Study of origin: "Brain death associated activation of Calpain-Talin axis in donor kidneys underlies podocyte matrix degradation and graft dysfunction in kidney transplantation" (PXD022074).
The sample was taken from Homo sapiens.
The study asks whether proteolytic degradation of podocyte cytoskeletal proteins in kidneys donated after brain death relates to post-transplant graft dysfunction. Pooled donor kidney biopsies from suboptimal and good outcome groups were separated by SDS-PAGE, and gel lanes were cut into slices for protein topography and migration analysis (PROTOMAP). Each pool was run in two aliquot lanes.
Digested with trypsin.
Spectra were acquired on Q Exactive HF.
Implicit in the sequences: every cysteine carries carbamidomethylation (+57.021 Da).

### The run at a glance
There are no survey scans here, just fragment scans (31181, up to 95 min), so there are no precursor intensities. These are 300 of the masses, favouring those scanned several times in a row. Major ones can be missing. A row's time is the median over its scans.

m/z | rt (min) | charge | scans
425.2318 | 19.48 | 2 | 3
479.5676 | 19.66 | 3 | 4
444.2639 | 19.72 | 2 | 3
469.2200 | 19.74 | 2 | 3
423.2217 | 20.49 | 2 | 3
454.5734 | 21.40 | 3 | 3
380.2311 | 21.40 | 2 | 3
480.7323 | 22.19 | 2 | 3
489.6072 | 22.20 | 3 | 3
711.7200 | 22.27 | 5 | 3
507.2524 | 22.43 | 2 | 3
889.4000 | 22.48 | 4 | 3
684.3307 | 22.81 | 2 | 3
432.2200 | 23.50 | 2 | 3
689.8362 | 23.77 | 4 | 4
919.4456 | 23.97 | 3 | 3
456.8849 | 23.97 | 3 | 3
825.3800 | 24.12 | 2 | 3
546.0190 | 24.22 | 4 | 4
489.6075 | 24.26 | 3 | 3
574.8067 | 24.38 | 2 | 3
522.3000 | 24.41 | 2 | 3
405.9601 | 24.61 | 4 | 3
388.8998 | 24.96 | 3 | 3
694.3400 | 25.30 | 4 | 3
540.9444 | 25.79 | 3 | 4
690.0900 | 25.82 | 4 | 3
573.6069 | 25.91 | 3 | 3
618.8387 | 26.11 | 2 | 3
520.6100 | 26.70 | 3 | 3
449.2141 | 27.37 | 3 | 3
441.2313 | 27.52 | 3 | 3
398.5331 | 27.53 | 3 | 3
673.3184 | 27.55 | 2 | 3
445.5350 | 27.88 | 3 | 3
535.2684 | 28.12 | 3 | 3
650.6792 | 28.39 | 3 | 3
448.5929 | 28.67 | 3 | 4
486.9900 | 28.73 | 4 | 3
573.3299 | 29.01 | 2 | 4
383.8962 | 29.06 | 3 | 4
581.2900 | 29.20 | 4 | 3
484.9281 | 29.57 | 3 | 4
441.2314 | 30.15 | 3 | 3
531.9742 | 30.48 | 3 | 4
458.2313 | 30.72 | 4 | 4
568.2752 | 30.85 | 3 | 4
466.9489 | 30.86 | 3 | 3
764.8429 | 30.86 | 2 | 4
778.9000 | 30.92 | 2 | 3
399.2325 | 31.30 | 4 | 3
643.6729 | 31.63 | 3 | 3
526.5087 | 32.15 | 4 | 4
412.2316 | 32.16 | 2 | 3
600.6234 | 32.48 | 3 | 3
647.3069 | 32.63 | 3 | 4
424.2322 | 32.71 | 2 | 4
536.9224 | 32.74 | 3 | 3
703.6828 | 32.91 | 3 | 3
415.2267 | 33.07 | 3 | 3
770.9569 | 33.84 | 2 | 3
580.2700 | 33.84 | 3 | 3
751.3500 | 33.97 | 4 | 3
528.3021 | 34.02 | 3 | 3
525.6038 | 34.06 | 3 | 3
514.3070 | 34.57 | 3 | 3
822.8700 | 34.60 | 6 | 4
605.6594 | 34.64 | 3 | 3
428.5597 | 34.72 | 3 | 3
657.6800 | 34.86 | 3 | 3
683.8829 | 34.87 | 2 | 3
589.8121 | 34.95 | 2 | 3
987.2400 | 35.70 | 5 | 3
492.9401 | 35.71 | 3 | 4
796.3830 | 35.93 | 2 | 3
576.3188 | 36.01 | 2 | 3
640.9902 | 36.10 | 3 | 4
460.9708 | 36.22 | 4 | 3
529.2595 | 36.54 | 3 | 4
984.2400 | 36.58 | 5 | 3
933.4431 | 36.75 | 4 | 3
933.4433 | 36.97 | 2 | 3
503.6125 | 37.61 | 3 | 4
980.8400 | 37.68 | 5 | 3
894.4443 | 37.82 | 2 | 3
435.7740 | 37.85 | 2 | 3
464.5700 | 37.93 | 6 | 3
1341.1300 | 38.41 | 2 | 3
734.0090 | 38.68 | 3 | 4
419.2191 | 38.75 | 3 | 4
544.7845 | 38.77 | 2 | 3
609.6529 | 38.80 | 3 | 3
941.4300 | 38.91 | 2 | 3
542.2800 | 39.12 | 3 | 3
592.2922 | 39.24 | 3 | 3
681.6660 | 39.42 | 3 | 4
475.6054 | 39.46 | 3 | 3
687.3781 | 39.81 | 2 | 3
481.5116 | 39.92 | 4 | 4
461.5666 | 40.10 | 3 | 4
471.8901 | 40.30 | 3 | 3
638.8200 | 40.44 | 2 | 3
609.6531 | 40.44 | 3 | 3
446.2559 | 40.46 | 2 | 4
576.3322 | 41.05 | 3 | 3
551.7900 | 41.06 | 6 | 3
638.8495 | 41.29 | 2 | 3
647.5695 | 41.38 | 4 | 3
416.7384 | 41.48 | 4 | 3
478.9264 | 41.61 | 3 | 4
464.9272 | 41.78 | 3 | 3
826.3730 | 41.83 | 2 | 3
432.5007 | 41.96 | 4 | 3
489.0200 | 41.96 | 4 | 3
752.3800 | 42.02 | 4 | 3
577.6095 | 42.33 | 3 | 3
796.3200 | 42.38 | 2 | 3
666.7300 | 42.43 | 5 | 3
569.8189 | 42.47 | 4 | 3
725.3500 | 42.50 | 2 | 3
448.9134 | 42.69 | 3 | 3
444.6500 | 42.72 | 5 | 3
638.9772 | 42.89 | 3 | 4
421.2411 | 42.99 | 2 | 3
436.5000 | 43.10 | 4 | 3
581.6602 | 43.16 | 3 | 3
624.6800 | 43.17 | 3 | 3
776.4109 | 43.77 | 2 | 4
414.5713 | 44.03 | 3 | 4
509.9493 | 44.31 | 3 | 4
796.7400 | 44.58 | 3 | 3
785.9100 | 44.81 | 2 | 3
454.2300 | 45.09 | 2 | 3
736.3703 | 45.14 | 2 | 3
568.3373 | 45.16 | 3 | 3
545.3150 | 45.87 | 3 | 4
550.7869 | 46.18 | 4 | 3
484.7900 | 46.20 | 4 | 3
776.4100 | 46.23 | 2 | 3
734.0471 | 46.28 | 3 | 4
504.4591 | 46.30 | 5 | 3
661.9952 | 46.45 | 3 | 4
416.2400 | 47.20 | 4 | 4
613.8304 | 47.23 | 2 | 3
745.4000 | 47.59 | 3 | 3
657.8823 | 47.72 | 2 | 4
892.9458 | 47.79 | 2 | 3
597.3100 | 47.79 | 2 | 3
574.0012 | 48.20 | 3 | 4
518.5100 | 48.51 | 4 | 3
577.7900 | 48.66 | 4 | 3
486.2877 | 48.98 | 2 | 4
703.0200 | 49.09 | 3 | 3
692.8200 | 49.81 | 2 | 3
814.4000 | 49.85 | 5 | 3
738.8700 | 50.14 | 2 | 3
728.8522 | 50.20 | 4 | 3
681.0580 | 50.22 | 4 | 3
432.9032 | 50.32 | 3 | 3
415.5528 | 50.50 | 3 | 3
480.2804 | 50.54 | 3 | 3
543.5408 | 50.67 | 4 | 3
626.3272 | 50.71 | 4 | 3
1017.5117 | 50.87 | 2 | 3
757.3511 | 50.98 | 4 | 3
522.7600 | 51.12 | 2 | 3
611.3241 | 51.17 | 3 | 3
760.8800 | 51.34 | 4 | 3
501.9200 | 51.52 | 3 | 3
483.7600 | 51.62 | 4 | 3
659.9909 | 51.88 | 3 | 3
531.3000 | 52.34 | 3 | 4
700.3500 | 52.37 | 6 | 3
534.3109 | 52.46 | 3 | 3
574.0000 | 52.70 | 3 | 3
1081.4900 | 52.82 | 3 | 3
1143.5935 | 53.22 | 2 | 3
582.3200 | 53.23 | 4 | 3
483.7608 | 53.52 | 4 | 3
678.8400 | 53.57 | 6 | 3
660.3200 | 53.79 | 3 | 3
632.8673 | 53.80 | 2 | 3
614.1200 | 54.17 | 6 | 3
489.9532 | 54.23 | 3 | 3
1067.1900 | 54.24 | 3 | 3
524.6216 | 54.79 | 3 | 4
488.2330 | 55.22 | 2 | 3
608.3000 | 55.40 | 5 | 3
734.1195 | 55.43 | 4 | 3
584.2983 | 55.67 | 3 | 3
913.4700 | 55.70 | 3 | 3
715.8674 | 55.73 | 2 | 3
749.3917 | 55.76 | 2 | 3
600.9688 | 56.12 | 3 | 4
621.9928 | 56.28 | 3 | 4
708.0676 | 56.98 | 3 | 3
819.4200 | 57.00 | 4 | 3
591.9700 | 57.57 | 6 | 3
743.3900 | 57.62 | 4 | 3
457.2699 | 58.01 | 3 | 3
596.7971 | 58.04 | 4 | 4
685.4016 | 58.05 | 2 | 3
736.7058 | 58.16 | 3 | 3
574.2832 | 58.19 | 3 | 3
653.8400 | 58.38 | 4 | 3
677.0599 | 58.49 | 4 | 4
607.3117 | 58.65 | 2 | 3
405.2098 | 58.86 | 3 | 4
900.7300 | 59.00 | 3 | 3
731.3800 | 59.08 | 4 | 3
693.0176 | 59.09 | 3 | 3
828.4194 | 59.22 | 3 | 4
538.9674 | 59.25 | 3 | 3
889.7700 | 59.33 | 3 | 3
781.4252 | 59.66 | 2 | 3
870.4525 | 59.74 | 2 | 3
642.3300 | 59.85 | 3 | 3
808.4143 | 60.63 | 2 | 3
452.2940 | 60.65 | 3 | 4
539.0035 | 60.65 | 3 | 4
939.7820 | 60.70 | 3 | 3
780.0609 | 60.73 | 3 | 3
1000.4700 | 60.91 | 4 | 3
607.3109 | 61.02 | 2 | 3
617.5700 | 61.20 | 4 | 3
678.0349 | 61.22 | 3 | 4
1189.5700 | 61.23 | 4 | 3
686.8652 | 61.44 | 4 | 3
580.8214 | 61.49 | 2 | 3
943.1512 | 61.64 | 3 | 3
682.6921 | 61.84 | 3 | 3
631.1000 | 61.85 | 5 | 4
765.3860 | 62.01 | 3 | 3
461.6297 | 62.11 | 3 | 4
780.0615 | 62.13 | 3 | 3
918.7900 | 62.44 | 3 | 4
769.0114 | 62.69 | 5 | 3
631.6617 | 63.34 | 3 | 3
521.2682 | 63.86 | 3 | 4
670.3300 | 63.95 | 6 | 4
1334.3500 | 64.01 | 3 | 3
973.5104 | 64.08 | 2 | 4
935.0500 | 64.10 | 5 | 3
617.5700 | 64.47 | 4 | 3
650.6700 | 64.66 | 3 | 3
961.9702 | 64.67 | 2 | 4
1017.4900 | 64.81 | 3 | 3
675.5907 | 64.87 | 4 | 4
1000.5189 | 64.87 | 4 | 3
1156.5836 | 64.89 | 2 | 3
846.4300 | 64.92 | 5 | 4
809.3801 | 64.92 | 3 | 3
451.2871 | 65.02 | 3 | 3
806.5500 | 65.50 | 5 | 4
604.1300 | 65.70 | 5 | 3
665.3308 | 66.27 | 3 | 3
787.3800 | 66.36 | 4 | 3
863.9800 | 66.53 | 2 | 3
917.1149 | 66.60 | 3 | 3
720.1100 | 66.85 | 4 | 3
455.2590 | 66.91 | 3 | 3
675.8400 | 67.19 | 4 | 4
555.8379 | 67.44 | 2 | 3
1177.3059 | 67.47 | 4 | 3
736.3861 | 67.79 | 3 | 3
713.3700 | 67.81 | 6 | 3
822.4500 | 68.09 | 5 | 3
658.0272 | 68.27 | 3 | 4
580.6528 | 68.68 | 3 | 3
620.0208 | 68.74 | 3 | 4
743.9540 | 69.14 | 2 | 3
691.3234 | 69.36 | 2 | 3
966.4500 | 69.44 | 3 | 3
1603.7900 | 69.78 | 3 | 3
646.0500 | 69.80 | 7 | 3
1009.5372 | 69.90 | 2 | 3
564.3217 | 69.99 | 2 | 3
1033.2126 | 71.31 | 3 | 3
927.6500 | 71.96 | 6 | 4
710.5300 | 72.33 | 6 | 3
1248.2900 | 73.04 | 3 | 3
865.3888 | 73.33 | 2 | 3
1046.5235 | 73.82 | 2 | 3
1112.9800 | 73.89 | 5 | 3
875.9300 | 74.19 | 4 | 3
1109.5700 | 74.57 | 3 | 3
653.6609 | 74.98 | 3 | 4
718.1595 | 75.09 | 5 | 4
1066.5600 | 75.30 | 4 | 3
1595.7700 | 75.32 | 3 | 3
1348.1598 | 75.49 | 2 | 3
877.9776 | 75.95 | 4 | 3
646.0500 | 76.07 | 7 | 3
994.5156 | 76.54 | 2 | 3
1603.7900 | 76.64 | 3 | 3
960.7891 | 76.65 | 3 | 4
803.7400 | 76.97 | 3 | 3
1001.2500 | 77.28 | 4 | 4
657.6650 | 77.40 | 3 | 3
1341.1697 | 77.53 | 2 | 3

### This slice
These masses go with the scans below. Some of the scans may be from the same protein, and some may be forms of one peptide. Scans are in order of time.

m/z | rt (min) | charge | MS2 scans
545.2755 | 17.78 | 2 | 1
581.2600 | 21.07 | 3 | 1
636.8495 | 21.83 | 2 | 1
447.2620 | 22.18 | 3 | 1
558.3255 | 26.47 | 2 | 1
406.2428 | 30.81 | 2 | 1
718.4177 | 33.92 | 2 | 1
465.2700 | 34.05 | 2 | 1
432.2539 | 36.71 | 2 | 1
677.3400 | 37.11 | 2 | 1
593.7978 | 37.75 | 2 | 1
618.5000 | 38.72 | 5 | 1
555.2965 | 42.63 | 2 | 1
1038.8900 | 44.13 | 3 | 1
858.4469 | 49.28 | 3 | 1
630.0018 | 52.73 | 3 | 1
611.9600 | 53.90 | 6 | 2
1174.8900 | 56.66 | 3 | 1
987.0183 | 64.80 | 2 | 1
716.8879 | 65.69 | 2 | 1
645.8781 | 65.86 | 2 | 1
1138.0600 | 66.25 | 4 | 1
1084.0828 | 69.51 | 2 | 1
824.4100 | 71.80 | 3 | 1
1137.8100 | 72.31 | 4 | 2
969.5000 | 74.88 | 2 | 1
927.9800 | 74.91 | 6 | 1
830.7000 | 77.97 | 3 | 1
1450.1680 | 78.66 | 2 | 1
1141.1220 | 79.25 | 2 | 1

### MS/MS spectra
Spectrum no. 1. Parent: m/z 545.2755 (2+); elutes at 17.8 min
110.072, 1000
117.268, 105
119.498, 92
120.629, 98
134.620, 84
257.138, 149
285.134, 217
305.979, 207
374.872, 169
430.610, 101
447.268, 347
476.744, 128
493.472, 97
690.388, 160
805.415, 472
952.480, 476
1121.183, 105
Labelled peaks:
imm. H	110.072
y8	952.480
y7	805.415
y4	447.268
b2	285.134
y6	690.388
a2	257.138
y8 2+	476.744
Hits:
- HFDKDKSGR (confidence 99%)
Source protein: Spectrin alpha chain, non-erythrocytic 1 (SPTAN1, Q13813)

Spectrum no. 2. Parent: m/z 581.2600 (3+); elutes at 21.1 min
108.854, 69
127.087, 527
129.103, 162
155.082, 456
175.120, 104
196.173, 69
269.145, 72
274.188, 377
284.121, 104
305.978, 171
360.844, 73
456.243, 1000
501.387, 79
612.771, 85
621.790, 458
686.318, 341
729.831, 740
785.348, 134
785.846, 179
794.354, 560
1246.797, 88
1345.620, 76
Labelled peaks:
y8 2+	456.243
y13 2+	729.831
y14 2+	794.354
a2	127.087
y11 2+	621.790
b2	155.082
y2	274.188
y12 2+	686.318
y14-NH3 2+	785.846
y14-H2O 2+	785.348
b3	284.121
y1	175.120
Hits:
- GPESESEDHRASGEVR (confidence 90%)
Source protein: DNA-dependent protein kinase catalytic subunit (PRKDC, P78527)

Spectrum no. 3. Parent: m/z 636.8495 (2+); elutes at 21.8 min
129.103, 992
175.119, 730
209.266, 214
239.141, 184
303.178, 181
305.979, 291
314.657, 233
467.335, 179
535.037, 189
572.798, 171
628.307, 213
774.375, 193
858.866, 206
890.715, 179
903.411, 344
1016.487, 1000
Labelled peaks:
y8	1016.487
y1	175.119
y7	903.411
y6	774.375
y2	303.178
y9 2+	572.798
Hits:
- KKLENEVEQR (confidence 99%)
Source protein: Nucleoprotein TPR (TPR, P12270)

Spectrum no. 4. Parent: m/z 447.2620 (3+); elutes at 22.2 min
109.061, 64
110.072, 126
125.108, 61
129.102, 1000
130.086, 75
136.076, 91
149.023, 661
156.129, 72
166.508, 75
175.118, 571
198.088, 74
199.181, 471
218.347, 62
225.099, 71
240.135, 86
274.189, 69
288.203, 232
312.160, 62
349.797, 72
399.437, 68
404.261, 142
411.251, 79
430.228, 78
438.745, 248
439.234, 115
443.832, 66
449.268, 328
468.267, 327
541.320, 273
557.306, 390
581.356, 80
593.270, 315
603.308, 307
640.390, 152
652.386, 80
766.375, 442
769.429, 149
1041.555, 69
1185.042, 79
Labelled peaks:
y1	175.118
a2	199.181
y9 2+	557.306
y7 2+	449.268
y4	541.320
y5	640.390
y6	769.429
y3	404.261
imm. H	110.072
Hits:
- LLSEKEVHTKR (confidence 99%)
Source protein: Nucleoprotein TPR (TPR, P12270)

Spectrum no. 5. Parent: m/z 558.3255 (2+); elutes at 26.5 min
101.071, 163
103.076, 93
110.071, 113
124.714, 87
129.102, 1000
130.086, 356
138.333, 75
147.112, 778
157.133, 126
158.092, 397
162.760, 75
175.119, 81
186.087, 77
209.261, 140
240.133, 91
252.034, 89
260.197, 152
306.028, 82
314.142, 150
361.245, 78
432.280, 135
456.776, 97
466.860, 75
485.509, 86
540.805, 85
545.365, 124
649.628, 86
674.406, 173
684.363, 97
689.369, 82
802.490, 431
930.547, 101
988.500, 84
Labelled peaks:
y1-H2O	129.102
y1	147.112
y7	802.490
a2	158.092
y1-NH3	130.086
y6	674.406
imm. Q	101.071
y2	260.197
b3	314.142
y4	432.280
y5	545.365
y8	930.547
b6	684.363
y8-H2O 2+	456.776
y3	361.245
b2	186.087
Hits:
- NAQKEIATLK (confidence 99%)
Source protein: Nucleoprotein TPR (TPR, P12270)

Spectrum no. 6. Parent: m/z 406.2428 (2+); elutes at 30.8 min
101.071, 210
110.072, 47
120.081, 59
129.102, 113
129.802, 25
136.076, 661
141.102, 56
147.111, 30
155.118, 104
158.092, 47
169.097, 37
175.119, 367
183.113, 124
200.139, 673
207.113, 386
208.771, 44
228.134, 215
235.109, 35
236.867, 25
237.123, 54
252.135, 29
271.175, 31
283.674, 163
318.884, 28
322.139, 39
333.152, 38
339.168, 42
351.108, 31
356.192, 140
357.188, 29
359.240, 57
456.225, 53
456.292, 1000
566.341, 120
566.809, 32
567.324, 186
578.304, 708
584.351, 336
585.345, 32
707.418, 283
Labelled peaks:
y4	456.292
a2	200.139
y1	175.119
y5	584.351
b2	228.134
imm. Q	101.071
y5-NH3	567.324
b3	356.192
y3	359.240
int. PA-CO	141.102
y1-NH3	158.092
b3-NH3	339.168
int. PA	169.097
y2-NH3	271.175
Hits:
- NLQPALR (confidence 95%)
Source protein: Sodium/nucleoside cotransporter 1 (SLC28A1, O00337)

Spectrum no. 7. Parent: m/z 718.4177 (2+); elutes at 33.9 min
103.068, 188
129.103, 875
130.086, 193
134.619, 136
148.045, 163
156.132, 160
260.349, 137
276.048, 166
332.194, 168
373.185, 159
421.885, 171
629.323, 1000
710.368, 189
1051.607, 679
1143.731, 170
Labelled peaks:
y6	629.323
y1-H2O	129.103
y10	1051.607
y1-NH3	130.086
y3	332.194
Hits:
- KANAPLVIPAEGQK (confidence 60%)
Source protein: Unconventional myosin-VIIb (MYO7B, Q6PIF6), if the peptide is right

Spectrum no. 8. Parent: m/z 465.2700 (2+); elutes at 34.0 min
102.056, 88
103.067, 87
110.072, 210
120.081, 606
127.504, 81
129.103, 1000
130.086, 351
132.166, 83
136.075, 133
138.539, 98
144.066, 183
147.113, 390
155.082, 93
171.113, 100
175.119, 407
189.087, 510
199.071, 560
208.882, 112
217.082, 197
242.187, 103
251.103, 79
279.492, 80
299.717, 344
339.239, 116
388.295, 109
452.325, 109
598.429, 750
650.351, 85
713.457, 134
Labelled peaks:
y1-H2O	129.103
y5	598.429
b2-H2O	199.071
a2	189.087
y1	147.113
y1-NH3	130.086
y5 2+	299.717
b2	217.082
y6	713.457
int. PLK	339.239
int. PLKL	452.325
y3	388.295
y2-H2O	242.187
Hits:
- DTDPLKLK (confidence 95%)
Source protein: Cyclin-G-associated kinase (GAK, O14976)

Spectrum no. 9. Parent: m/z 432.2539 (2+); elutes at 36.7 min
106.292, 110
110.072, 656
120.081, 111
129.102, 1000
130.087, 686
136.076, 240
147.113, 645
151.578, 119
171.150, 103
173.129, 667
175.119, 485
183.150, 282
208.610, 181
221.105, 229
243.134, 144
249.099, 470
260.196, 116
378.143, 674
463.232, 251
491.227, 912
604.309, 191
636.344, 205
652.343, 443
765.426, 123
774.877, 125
Labelled peaks:
y1-H2O	129.102
b4	491.227
y1-NH3	130.087
b3	378.143
imm. H	110.072
y1	147.113
b2	249.099
a4	463.232
a2	221.105
b5	604.309
int. EI	243.134
y2	260.196
Hits:
- (pyro)-QHEIILK (confidence 85%)
Source protein: YLP motif-containing protein 1 (YLPM1, P49750)

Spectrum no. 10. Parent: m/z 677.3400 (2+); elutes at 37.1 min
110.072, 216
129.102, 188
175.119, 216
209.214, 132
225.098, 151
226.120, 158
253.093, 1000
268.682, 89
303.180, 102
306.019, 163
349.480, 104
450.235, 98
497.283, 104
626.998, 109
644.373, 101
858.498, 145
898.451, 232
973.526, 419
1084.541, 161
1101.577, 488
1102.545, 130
Labelled peaks:
b2	253.093
y9	1101.577
y8	973.526
imm. H	110.072
y1	175.119
a2	225.098
y7	858.498
y2	303.180
y5	644.373
Hits:
- DHQDTLLEVQR (confidence 99%)
Source protein: Unconventional myosin-VIIb (MYO7B, Q6PIF6)

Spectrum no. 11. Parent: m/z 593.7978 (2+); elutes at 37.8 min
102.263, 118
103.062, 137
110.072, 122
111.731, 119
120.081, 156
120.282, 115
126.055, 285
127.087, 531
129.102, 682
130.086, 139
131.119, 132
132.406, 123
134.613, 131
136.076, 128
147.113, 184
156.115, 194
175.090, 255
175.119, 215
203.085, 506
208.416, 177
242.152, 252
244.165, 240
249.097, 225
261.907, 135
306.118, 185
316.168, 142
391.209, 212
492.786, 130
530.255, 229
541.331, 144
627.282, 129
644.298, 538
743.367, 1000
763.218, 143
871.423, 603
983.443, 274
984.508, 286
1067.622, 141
Labelled peaks:
y6	743.367
y7	871.423
y5	644.298
b2	203.085
y8	984.508
a2	175.090
int. LQ	242.152
y4	530.255
y1	175.119
b3	316.168
Hits:
- AMLQVNPEER (confidence 99%)
Source protein: Cyclin-G-associated kinase (GAK, O14976)

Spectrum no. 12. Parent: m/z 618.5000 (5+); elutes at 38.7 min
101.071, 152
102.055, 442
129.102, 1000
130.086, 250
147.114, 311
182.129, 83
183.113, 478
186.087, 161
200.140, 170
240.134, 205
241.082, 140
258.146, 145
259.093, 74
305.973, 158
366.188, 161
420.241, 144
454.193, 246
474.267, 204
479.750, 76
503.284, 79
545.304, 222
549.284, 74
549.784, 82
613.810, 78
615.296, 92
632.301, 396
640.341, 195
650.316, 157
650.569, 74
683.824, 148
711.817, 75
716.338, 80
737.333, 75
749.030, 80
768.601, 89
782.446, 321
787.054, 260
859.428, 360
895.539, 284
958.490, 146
Labelled peaks:
y1-H2O	129.102
imm. E	102.055
y7	859.428
y1	147.114
y1-NH3	130.086
b4-NH3	454.193
y5-NH3	545.304
int. GLS-H2O	240.134
a1	101.071
y8	958.490
int. GLS	258.146
b2-NH3	241.082
y10-H2O 2+	549.784
y8 2+	479.750
Hits:
- QQ(deam)NVDQAVATLQGEGLSMTGTVCHVGKMK (confidence 40%)
- QQN(deam)VDQAVATLQGEGLSMTGTVCHVGKMK (confidence 15%)
Source protein: Putative dehydrogenase/reductase SDR family member 4-like 1 (DHRS4L1, P0CG22), if the peptide is right

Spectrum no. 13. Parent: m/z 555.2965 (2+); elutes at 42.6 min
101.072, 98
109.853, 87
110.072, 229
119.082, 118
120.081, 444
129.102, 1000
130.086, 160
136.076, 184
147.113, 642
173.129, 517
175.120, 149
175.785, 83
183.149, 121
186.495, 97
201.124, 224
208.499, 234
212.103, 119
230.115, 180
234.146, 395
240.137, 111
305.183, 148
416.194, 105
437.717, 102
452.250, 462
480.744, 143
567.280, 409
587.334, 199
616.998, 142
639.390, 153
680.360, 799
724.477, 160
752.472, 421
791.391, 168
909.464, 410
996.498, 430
Labelled peaks:
y1-H2O	129.102
y6	680.360
y1	147.113
a2	173.129
y4	452.250
imm. F	120.081
y9	996.498
y8	909.464
y5	567.280
y2	234.146
b2	201.124
int. TQ	230.115
y7-NH3	791.391
y1-NH3	130.086
y3	305.183
int. TQ-H2O	212.103
imm. Q	101.072
Hits:
- ISTQLDFASK (confidence 99%)
Source protein: Nucleoprotein TPR (TPR, P12270)

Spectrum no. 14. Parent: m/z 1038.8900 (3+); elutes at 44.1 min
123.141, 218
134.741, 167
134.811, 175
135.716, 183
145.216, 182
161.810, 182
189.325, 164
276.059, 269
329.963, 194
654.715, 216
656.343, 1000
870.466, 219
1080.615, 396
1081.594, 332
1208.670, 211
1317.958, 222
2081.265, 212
Labelled peaks:
y5	656.343
y9	1080.615
y7	870.466
y10	1208.670
Hits:
- QKQQQPLALTQQEQQQQPLTLPQQQR selected as M+1 (confidence 50%)
Source protein: Extracellular calcium-sensing receptor (CASR, P41180), if the peptide is right

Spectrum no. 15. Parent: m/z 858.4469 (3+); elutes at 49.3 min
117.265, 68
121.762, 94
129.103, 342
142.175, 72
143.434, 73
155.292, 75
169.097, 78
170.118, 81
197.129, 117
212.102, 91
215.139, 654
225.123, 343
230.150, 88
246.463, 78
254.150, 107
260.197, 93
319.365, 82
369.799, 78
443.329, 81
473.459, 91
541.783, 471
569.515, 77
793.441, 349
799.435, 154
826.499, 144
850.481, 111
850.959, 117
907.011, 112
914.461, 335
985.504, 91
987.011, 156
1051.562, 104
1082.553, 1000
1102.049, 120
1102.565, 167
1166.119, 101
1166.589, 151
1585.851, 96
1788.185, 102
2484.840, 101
Labelled peaks:
a2	215.139
y13 2+	793.441
b2-H2O	225.123
y1-H2O	129.103
y16 2+	987.011
y7	826.499
y15 2+	907.011
y14 2+	850.481
y17 2+	1051.562
y20 2+	1166.119
y2	260.197
Hits:
- ELGATECINPQDYKKPIQEVLK (confidence 90%)
Source protein: All-trans-retinol dehydrogenase [NAD(+)] ADH1B (ADH1B, P00325) (or a close relative)

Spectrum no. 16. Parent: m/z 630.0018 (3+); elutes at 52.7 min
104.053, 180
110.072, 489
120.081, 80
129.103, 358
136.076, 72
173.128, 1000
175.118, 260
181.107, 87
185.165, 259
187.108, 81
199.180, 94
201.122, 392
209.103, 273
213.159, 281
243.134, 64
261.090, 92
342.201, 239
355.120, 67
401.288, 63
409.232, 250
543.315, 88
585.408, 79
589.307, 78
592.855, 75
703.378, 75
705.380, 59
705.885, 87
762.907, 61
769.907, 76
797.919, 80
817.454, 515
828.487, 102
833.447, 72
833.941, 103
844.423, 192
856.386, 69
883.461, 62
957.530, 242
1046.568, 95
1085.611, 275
Labelled peaks:
a2	173.128
b2	201.122
y9	1085.611
y1	175.118
y8	957.530
y14 2+	844.423
imm. M	104.053
y7	828.487
int. ME	261.090
y9 2+	543.315
y12-NH3 2+	705.885
y5	585.408
y13-H2O 2+	769.907
y10 2+	592.855
y3	401.288
y12-H2O 2+	705.380
Hits:
- SLMEQDVKENEALLLR (confidence 99%)
Source protein: Fermitin family homolog 2 (FERMT2, Q96AC1)

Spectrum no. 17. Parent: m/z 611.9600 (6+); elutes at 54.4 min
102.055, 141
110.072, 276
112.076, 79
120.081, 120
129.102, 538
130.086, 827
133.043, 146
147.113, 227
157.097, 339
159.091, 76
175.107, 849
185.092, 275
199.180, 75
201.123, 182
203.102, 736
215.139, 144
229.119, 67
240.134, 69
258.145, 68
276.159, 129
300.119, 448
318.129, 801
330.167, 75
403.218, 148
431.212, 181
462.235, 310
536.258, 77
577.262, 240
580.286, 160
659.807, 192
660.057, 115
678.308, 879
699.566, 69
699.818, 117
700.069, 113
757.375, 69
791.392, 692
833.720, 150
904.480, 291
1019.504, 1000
Labelled peaks: -
Hits: unidentified

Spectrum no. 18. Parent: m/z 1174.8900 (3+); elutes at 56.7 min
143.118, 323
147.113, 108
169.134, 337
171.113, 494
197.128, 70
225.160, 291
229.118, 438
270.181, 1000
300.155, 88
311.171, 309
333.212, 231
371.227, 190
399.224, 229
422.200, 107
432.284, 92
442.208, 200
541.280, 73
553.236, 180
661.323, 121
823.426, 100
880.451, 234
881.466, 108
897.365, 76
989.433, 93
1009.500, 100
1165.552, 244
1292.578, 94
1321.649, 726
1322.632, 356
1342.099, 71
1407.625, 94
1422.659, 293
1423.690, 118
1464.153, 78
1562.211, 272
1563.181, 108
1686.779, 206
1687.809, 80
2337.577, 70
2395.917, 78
Labelled peaks: -
Hits: none found

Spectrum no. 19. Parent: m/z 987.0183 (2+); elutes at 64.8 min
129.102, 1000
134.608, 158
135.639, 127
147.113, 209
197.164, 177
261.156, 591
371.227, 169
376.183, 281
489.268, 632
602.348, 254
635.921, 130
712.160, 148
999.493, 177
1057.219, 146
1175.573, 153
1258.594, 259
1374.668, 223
Labelled peaks:
y1-H2O	129.102
y4	489.268
y2	261.156
y3	376.183
b12	1258.594
y5	602.348
y13	1374.668
y1	147.113
b3	371.227
Hits:
- KIEDLGAAMEEALILDNK (confidence 90%)
Source protein: Spectrin alpha chain, non-erythrocytic 1 (SPTAN1, Q13813)

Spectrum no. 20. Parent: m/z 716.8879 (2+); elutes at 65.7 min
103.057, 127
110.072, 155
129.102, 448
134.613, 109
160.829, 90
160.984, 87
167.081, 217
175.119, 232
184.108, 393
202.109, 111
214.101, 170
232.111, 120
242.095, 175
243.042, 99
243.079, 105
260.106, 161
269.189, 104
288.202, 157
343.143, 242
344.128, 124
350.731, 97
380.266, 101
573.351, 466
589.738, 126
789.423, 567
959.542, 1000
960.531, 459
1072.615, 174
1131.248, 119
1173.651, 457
Labelled peaks:
y6	789.423
y4	573.351
y10	1173.651
b3-H2O	343.143
y1	175.119
b2-H2O	242.095
y9	1072.615
b2	260.106
y2	288.202
b3-NH3	344.128
a2	232.111
b2-NH3	243.079
Hits:
- QMTLGITDVWLR (confidence 99%)
Source protein: Unconventional myosin-VIIb (MYO7B, Q6PIF6)

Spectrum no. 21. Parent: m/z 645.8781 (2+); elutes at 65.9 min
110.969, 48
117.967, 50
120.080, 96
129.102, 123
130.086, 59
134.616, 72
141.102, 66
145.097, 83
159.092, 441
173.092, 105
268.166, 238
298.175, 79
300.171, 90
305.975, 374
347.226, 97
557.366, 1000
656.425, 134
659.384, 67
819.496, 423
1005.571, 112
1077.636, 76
Labelled peaks:
y5	557.366
imm. W	159.092
y7	819.496
b3-H2O	268.166
y6	656.425
y1-H2O	129.102
y8	1005.571
b2	173.092
y3	347.226
int. LW	300.171
a2	145.097
int. PLS	298.175
y1-NH3	130.086
Hits:
- ATLWYVPLSLK (confidence 99%)
Source protein: Cytosolic acyl coenzyme A thioester hydrolase (ACOT7, O00154)

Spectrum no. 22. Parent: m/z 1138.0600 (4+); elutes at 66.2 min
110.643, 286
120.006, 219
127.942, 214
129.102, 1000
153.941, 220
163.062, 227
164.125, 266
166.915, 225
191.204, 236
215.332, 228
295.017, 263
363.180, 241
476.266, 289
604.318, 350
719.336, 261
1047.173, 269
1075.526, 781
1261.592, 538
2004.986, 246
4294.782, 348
Labelled peaks:
y9	1075.526
y10	1261.592
y5	604.318
y4	476.266
y3	363.180
Hits:
- KIEDLGAAM(ox)EEALILDNKYTEHSTVGLAQQWDQLDQLGMR selected as M+3 (confidence 30%)
- KIEDLGAAM(ox)EEALILDN(deam)KYTEHSTVGLAQQWDQLDQLGMR selected as M+2 (confidence 20%)
Either deamidation, or the instrument picked a heavier isotope.
Source protein: Spectrin alpha chain, non-erythrocytic 1 (SPTAN1, Q13813), if the peptide is right

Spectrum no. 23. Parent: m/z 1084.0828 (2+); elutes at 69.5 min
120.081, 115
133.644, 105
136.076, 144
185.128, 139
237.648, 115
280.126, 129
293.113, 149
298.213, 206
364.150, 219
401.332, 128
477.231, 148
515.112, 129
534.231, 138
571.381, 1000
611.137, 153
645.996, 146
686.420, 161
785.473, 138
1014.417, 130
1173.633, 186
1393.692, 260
Labelled peaks:
y5	571.381
int. YEA	364.150
b3	298.213
y11	1173.633
int. YE	293.113
int. LYEA	477.231
imm. Y	136.076
b2	185.128
y7	785.473
Hits:
- ALLYEAIGYSETAVDPTLLK (confidence 90%)
Source protein: Intermembrane lipid transfer protein VPS13A (VPS13A, Q96RL7)

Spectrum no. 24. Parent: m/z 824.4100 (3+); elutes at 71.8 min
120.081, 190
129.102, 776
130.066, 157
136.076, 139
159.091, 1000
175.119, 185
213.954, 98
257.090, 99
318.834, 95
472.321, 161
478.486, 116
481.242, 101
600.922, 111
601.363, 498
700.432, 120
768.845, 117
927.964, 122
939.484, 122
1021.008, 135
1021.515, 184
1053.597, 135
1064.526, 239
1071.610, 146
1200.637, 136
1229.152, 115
Labelled peaks:
imm. W	159.091
a2	129.102
y5	601.363
y18 2+	1064.526
imm. F	120.081
y1	175.119
y17 2+ 13C	1021.515
y4	472.321
y9	1071.610
imm. Y	136.076
y10	1200.637
y9-H2O	1053.597
y17 2+	1021.008
y15 2+	927.964
y6	700.432
Hits:
- GVWSGEYSFEKEEELVELLAR selected as M+1 (confidence 90%)
Source protein: Unconventional myosin-VIIb (MYO7B, Q6PIF6)

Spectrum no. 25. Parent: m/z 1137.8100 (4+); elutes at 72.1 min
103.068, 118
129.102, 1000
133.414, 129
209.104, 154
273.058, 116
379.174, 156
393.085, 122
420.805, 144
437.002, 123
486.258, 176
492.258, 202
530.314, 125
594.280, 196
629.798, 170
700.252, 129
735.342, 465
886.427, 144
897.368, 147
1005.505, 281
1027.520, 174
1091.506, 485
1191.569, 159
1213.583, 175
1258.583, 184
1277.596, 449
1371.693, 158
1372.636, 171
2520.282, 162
Labelled peaks:
y9	1091.506
y6	735.342
y10	1277.596
y4	492.258
b11 2+	594.280
b12	1258.583
b4	486.258
y10-CH4SO	1213.583
b12 2+	629.798
b13	1371.693
y3	379.174
Hits:
- KIEDLGAAMEEALILDNKYTEHSTVGLAQQWDQLDQLGM(ox)R selected as M+2 (confidence 35%)
- KIEDLGAAMEEALILDN(deam)KYTEHSTVGLAQQWDQLDQLGM(ox)R selected as M+1 (confidence 20%)
Either deamidation, or the instrument picked a heavier isotope.
Source protein: Spectrin alpha chain, non-erythrocytic 1 (SPTAN1, Q13813), if the peptide is right

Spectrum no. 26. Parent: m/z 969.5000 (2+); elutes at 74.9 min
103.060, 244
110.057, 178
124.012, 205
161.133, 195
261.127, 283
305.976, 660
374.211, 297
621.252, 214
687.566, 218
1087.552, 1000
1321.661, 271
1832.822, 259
Labelled peaks:
y10	1087.552
b3	374.211
b2	261.127
y12	1321.661
Hits:
- M(ox)LLELSFPEVMGLATNR selected as M+1 (confidence 90%)
Source protein: Unconventional myosin-VIIb (MYO7B, Q6PIF6)

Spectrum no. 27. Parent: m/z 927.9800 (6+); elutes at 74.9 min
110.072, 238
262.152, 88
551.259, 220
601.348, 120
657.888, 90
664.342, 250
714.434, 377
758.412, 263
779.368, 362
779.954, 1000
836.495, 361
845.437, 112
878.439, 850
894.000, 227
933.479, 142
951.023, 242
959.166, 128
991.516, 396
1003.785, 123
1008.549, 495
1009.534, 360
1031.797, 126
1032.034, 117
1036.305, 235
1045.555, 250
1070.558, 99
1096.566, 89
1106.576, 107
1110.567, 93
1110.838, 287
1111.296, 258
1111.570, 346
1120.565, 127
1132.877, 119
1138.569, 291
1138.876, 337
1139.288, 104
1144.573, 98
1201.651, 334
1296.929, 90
Labelled peaks: -
Hits: unassigned

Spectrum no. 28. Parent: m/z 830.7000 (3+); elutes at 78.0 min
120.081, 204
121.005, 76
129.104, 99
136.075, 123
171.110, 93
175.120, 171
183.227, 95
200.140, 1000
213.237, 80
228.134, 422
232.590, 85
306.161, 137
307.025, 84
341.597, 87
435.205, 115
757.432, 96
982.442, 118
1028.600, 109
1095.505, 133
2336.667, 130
Labelled peaks: -
Hits: no confident match

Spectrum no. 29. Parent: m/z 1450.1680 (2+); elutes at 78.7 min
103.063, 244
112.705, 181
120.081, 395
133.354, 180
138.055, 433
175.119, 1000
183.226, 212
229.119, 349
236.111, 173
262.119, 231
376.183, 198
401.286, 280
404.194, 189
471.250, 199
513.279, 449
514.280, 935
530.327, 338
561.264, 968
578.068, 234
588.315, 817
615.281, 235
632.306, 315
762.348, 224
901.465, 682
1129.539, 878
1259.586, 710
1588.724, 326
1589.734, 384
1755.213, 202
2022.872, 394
Labelled peaks:
y1	175.119
b5	561.264
y10	1259.586
y7	901.465
imm. F	120.081
y13 13C	1589.734
b2	229.119
y4	530.327
y13	1588.724
b6	632.306
y3	401.286
b6-NH3	615.281
int. FN	262.119
b7-NH3	762.348
b3	376.183
int. FNAA	404.194
Hits:
- DLFNAAFVSCWSELNEDQQDELIR (confidence 90%)
Source protein: Serine/threonine-protein kinase mTOR (MTOR, P42345)

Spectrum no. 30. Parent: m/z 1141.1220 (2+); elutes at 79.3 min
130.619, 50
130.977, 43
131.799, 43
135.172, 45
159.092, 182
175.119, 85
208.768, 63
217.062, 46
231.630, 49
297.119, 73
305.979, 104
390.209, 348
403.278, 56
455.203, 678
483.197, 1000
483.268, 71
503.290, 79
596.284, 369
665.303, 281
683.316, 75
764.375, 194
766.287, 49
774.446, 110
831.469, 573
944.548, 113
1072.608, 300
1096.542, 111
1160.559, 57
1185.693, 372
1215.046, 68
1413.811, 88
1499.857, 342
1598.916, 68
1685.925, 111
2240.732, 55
Labelled peaks:
b4	483.197
a4	455.203
y9	831.469
y12	1185.693
b5	596.284
y4	390.209
y15	1499.857
y11	1072.608
b6-H2O	665.303
b7-H2O	764.375
imm. W	159.092
y10	944.548
b10	1096.542
y8	774.446
y1	175.119
y5	503.290
b6	683.316
b3	297.119
y16	1598.916
Hits:
- (pyro)-QANWLSVSNIIQLGGTIIGSAR (confidence 99%)
Source protein: ATP-dependent 6-phosphofructokinase, liver type (PFKL, P17858)

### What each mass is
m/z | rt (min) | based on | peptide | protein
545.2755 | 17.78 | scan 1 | HFDKDKSGR | SPTAN1
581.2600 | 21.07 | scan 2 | GPESESEDHRASGEVR | PRKDC
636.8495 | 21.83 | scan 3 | KKLENEVEQR | TPR
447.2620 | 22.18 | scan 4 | LLSEKEVHTKR | TPR
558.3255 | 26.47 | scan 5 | NAQKEIATLK | TPR
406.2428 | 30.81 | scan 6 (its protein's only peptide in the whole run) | NLQPALR | SLC28A1 (rests on one peptide)
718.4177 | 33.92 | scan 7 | KANAPLVIPAEGQK (uncertain) | MYO7B, if the peptide is right
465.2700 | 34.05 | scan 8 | DTDPLKLK | GAK
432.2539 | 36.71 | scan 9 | (pyro)-QHEIILK | YLPM1
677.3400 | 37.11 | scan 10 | DHQDTLLEVQR | MYO7B
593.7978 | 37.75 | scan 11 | AMLQVNPEER | GAK
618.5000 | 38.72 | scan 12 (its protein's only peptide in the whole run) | QQ(deam)NVDQAVATLQGEGLSMTGTVCHVGKMK (only a guess) | DHRS4L1, if the peptide is right (rests on one peptide)
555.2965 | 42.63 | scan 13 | ISTQLDFASK | TPR
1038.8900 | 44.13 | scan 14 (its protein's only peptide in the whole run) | QKQQQPLALTQQEQQQQPLTLPQQQR selected as M+1 (uncertain) | CASR, if the peptide is right (rests on one peptide)
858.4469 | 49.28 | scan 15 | ELGATECINPQDYKKPIQEVLK | ADH1B (or a close relative)
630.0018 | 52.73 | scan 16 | SLMEQDVKENEALLLR | FERMT2
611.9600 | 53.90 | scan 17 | unassigned | -
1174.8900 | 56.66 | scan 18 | unassigned | -
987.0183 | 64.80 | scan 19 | KIEDLGAAMEEALILDNK | SPTAN1
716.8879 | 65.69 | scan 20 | QMTLGITDVWLR | MYO7B
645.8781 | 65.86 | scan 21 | ATLWYVPLSLK | ACOT7
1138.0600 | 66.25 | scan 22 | KIEDLGAAM(ox)EEALILDNKYTEHSTVGLAQQWDQLDQLGMR selected as M+3 (only a guess) | SPTAN1, if the peptide is right
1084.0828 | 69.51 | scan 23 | ALLYEAIGYSETAVDPTLLK | VPS13A
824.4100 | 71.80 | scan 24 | GVWSGEYSFEKEEELVELLAR selected as M+1 | MYO7B
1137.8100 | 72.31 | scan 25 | KIEDLGAAMEEALILDNKYTEHSTVGLAQQWDQLDQLGM(ox)R selected as M+2 (only a guess) | SPTAN1, if the peptide is right
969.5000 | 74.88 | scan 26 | M(ox)LLELSFPEVMGLATNR selected as M+1 | MYO7B
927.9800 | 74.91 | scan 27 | unassigned | -
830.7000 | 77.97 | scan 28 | unassigned | -
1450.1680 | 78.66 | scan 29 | DLFNAAFVSCWSELNEDQQDELIR | MTOR
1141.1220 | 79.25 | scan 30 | (pyro)-QANWLSVSNIIQLGGTIIGSAR | PFKL

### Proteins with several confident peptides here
- Scans 1 and 19: 2 peptides of Spectrin alpha chain, non-erythrocytic 1 (SPTAN1, Q13813). These scans cover residues 2264-2281 and 2334-2342 of its 2472 residues. Scans 22 and 25 may belong here too.
- Scans 3, 4, 5 and 13: 4 peptides of Nucleoprotein TPR (TPR, P12270). These scans cover residues 714-723, 853-862, 896-905 and 1357-1367 of its 2363 residues.
- Scans 8 and 11: 2 peptides of Cyclin-G-associated kinase (GAK, O14976). These scans cover residues 294-303 and 1212-1219 of its 1311 residues.
- Scans 10, 20, 24 and 26: 4 peptides of Unconventional myosin-VIIb (MYO7B, Q6PIF6). These scans cover residues 722-733, 749-759, 1313-1333 and 1445-1461 of its 2116 residues. Scan 7 may belong here too.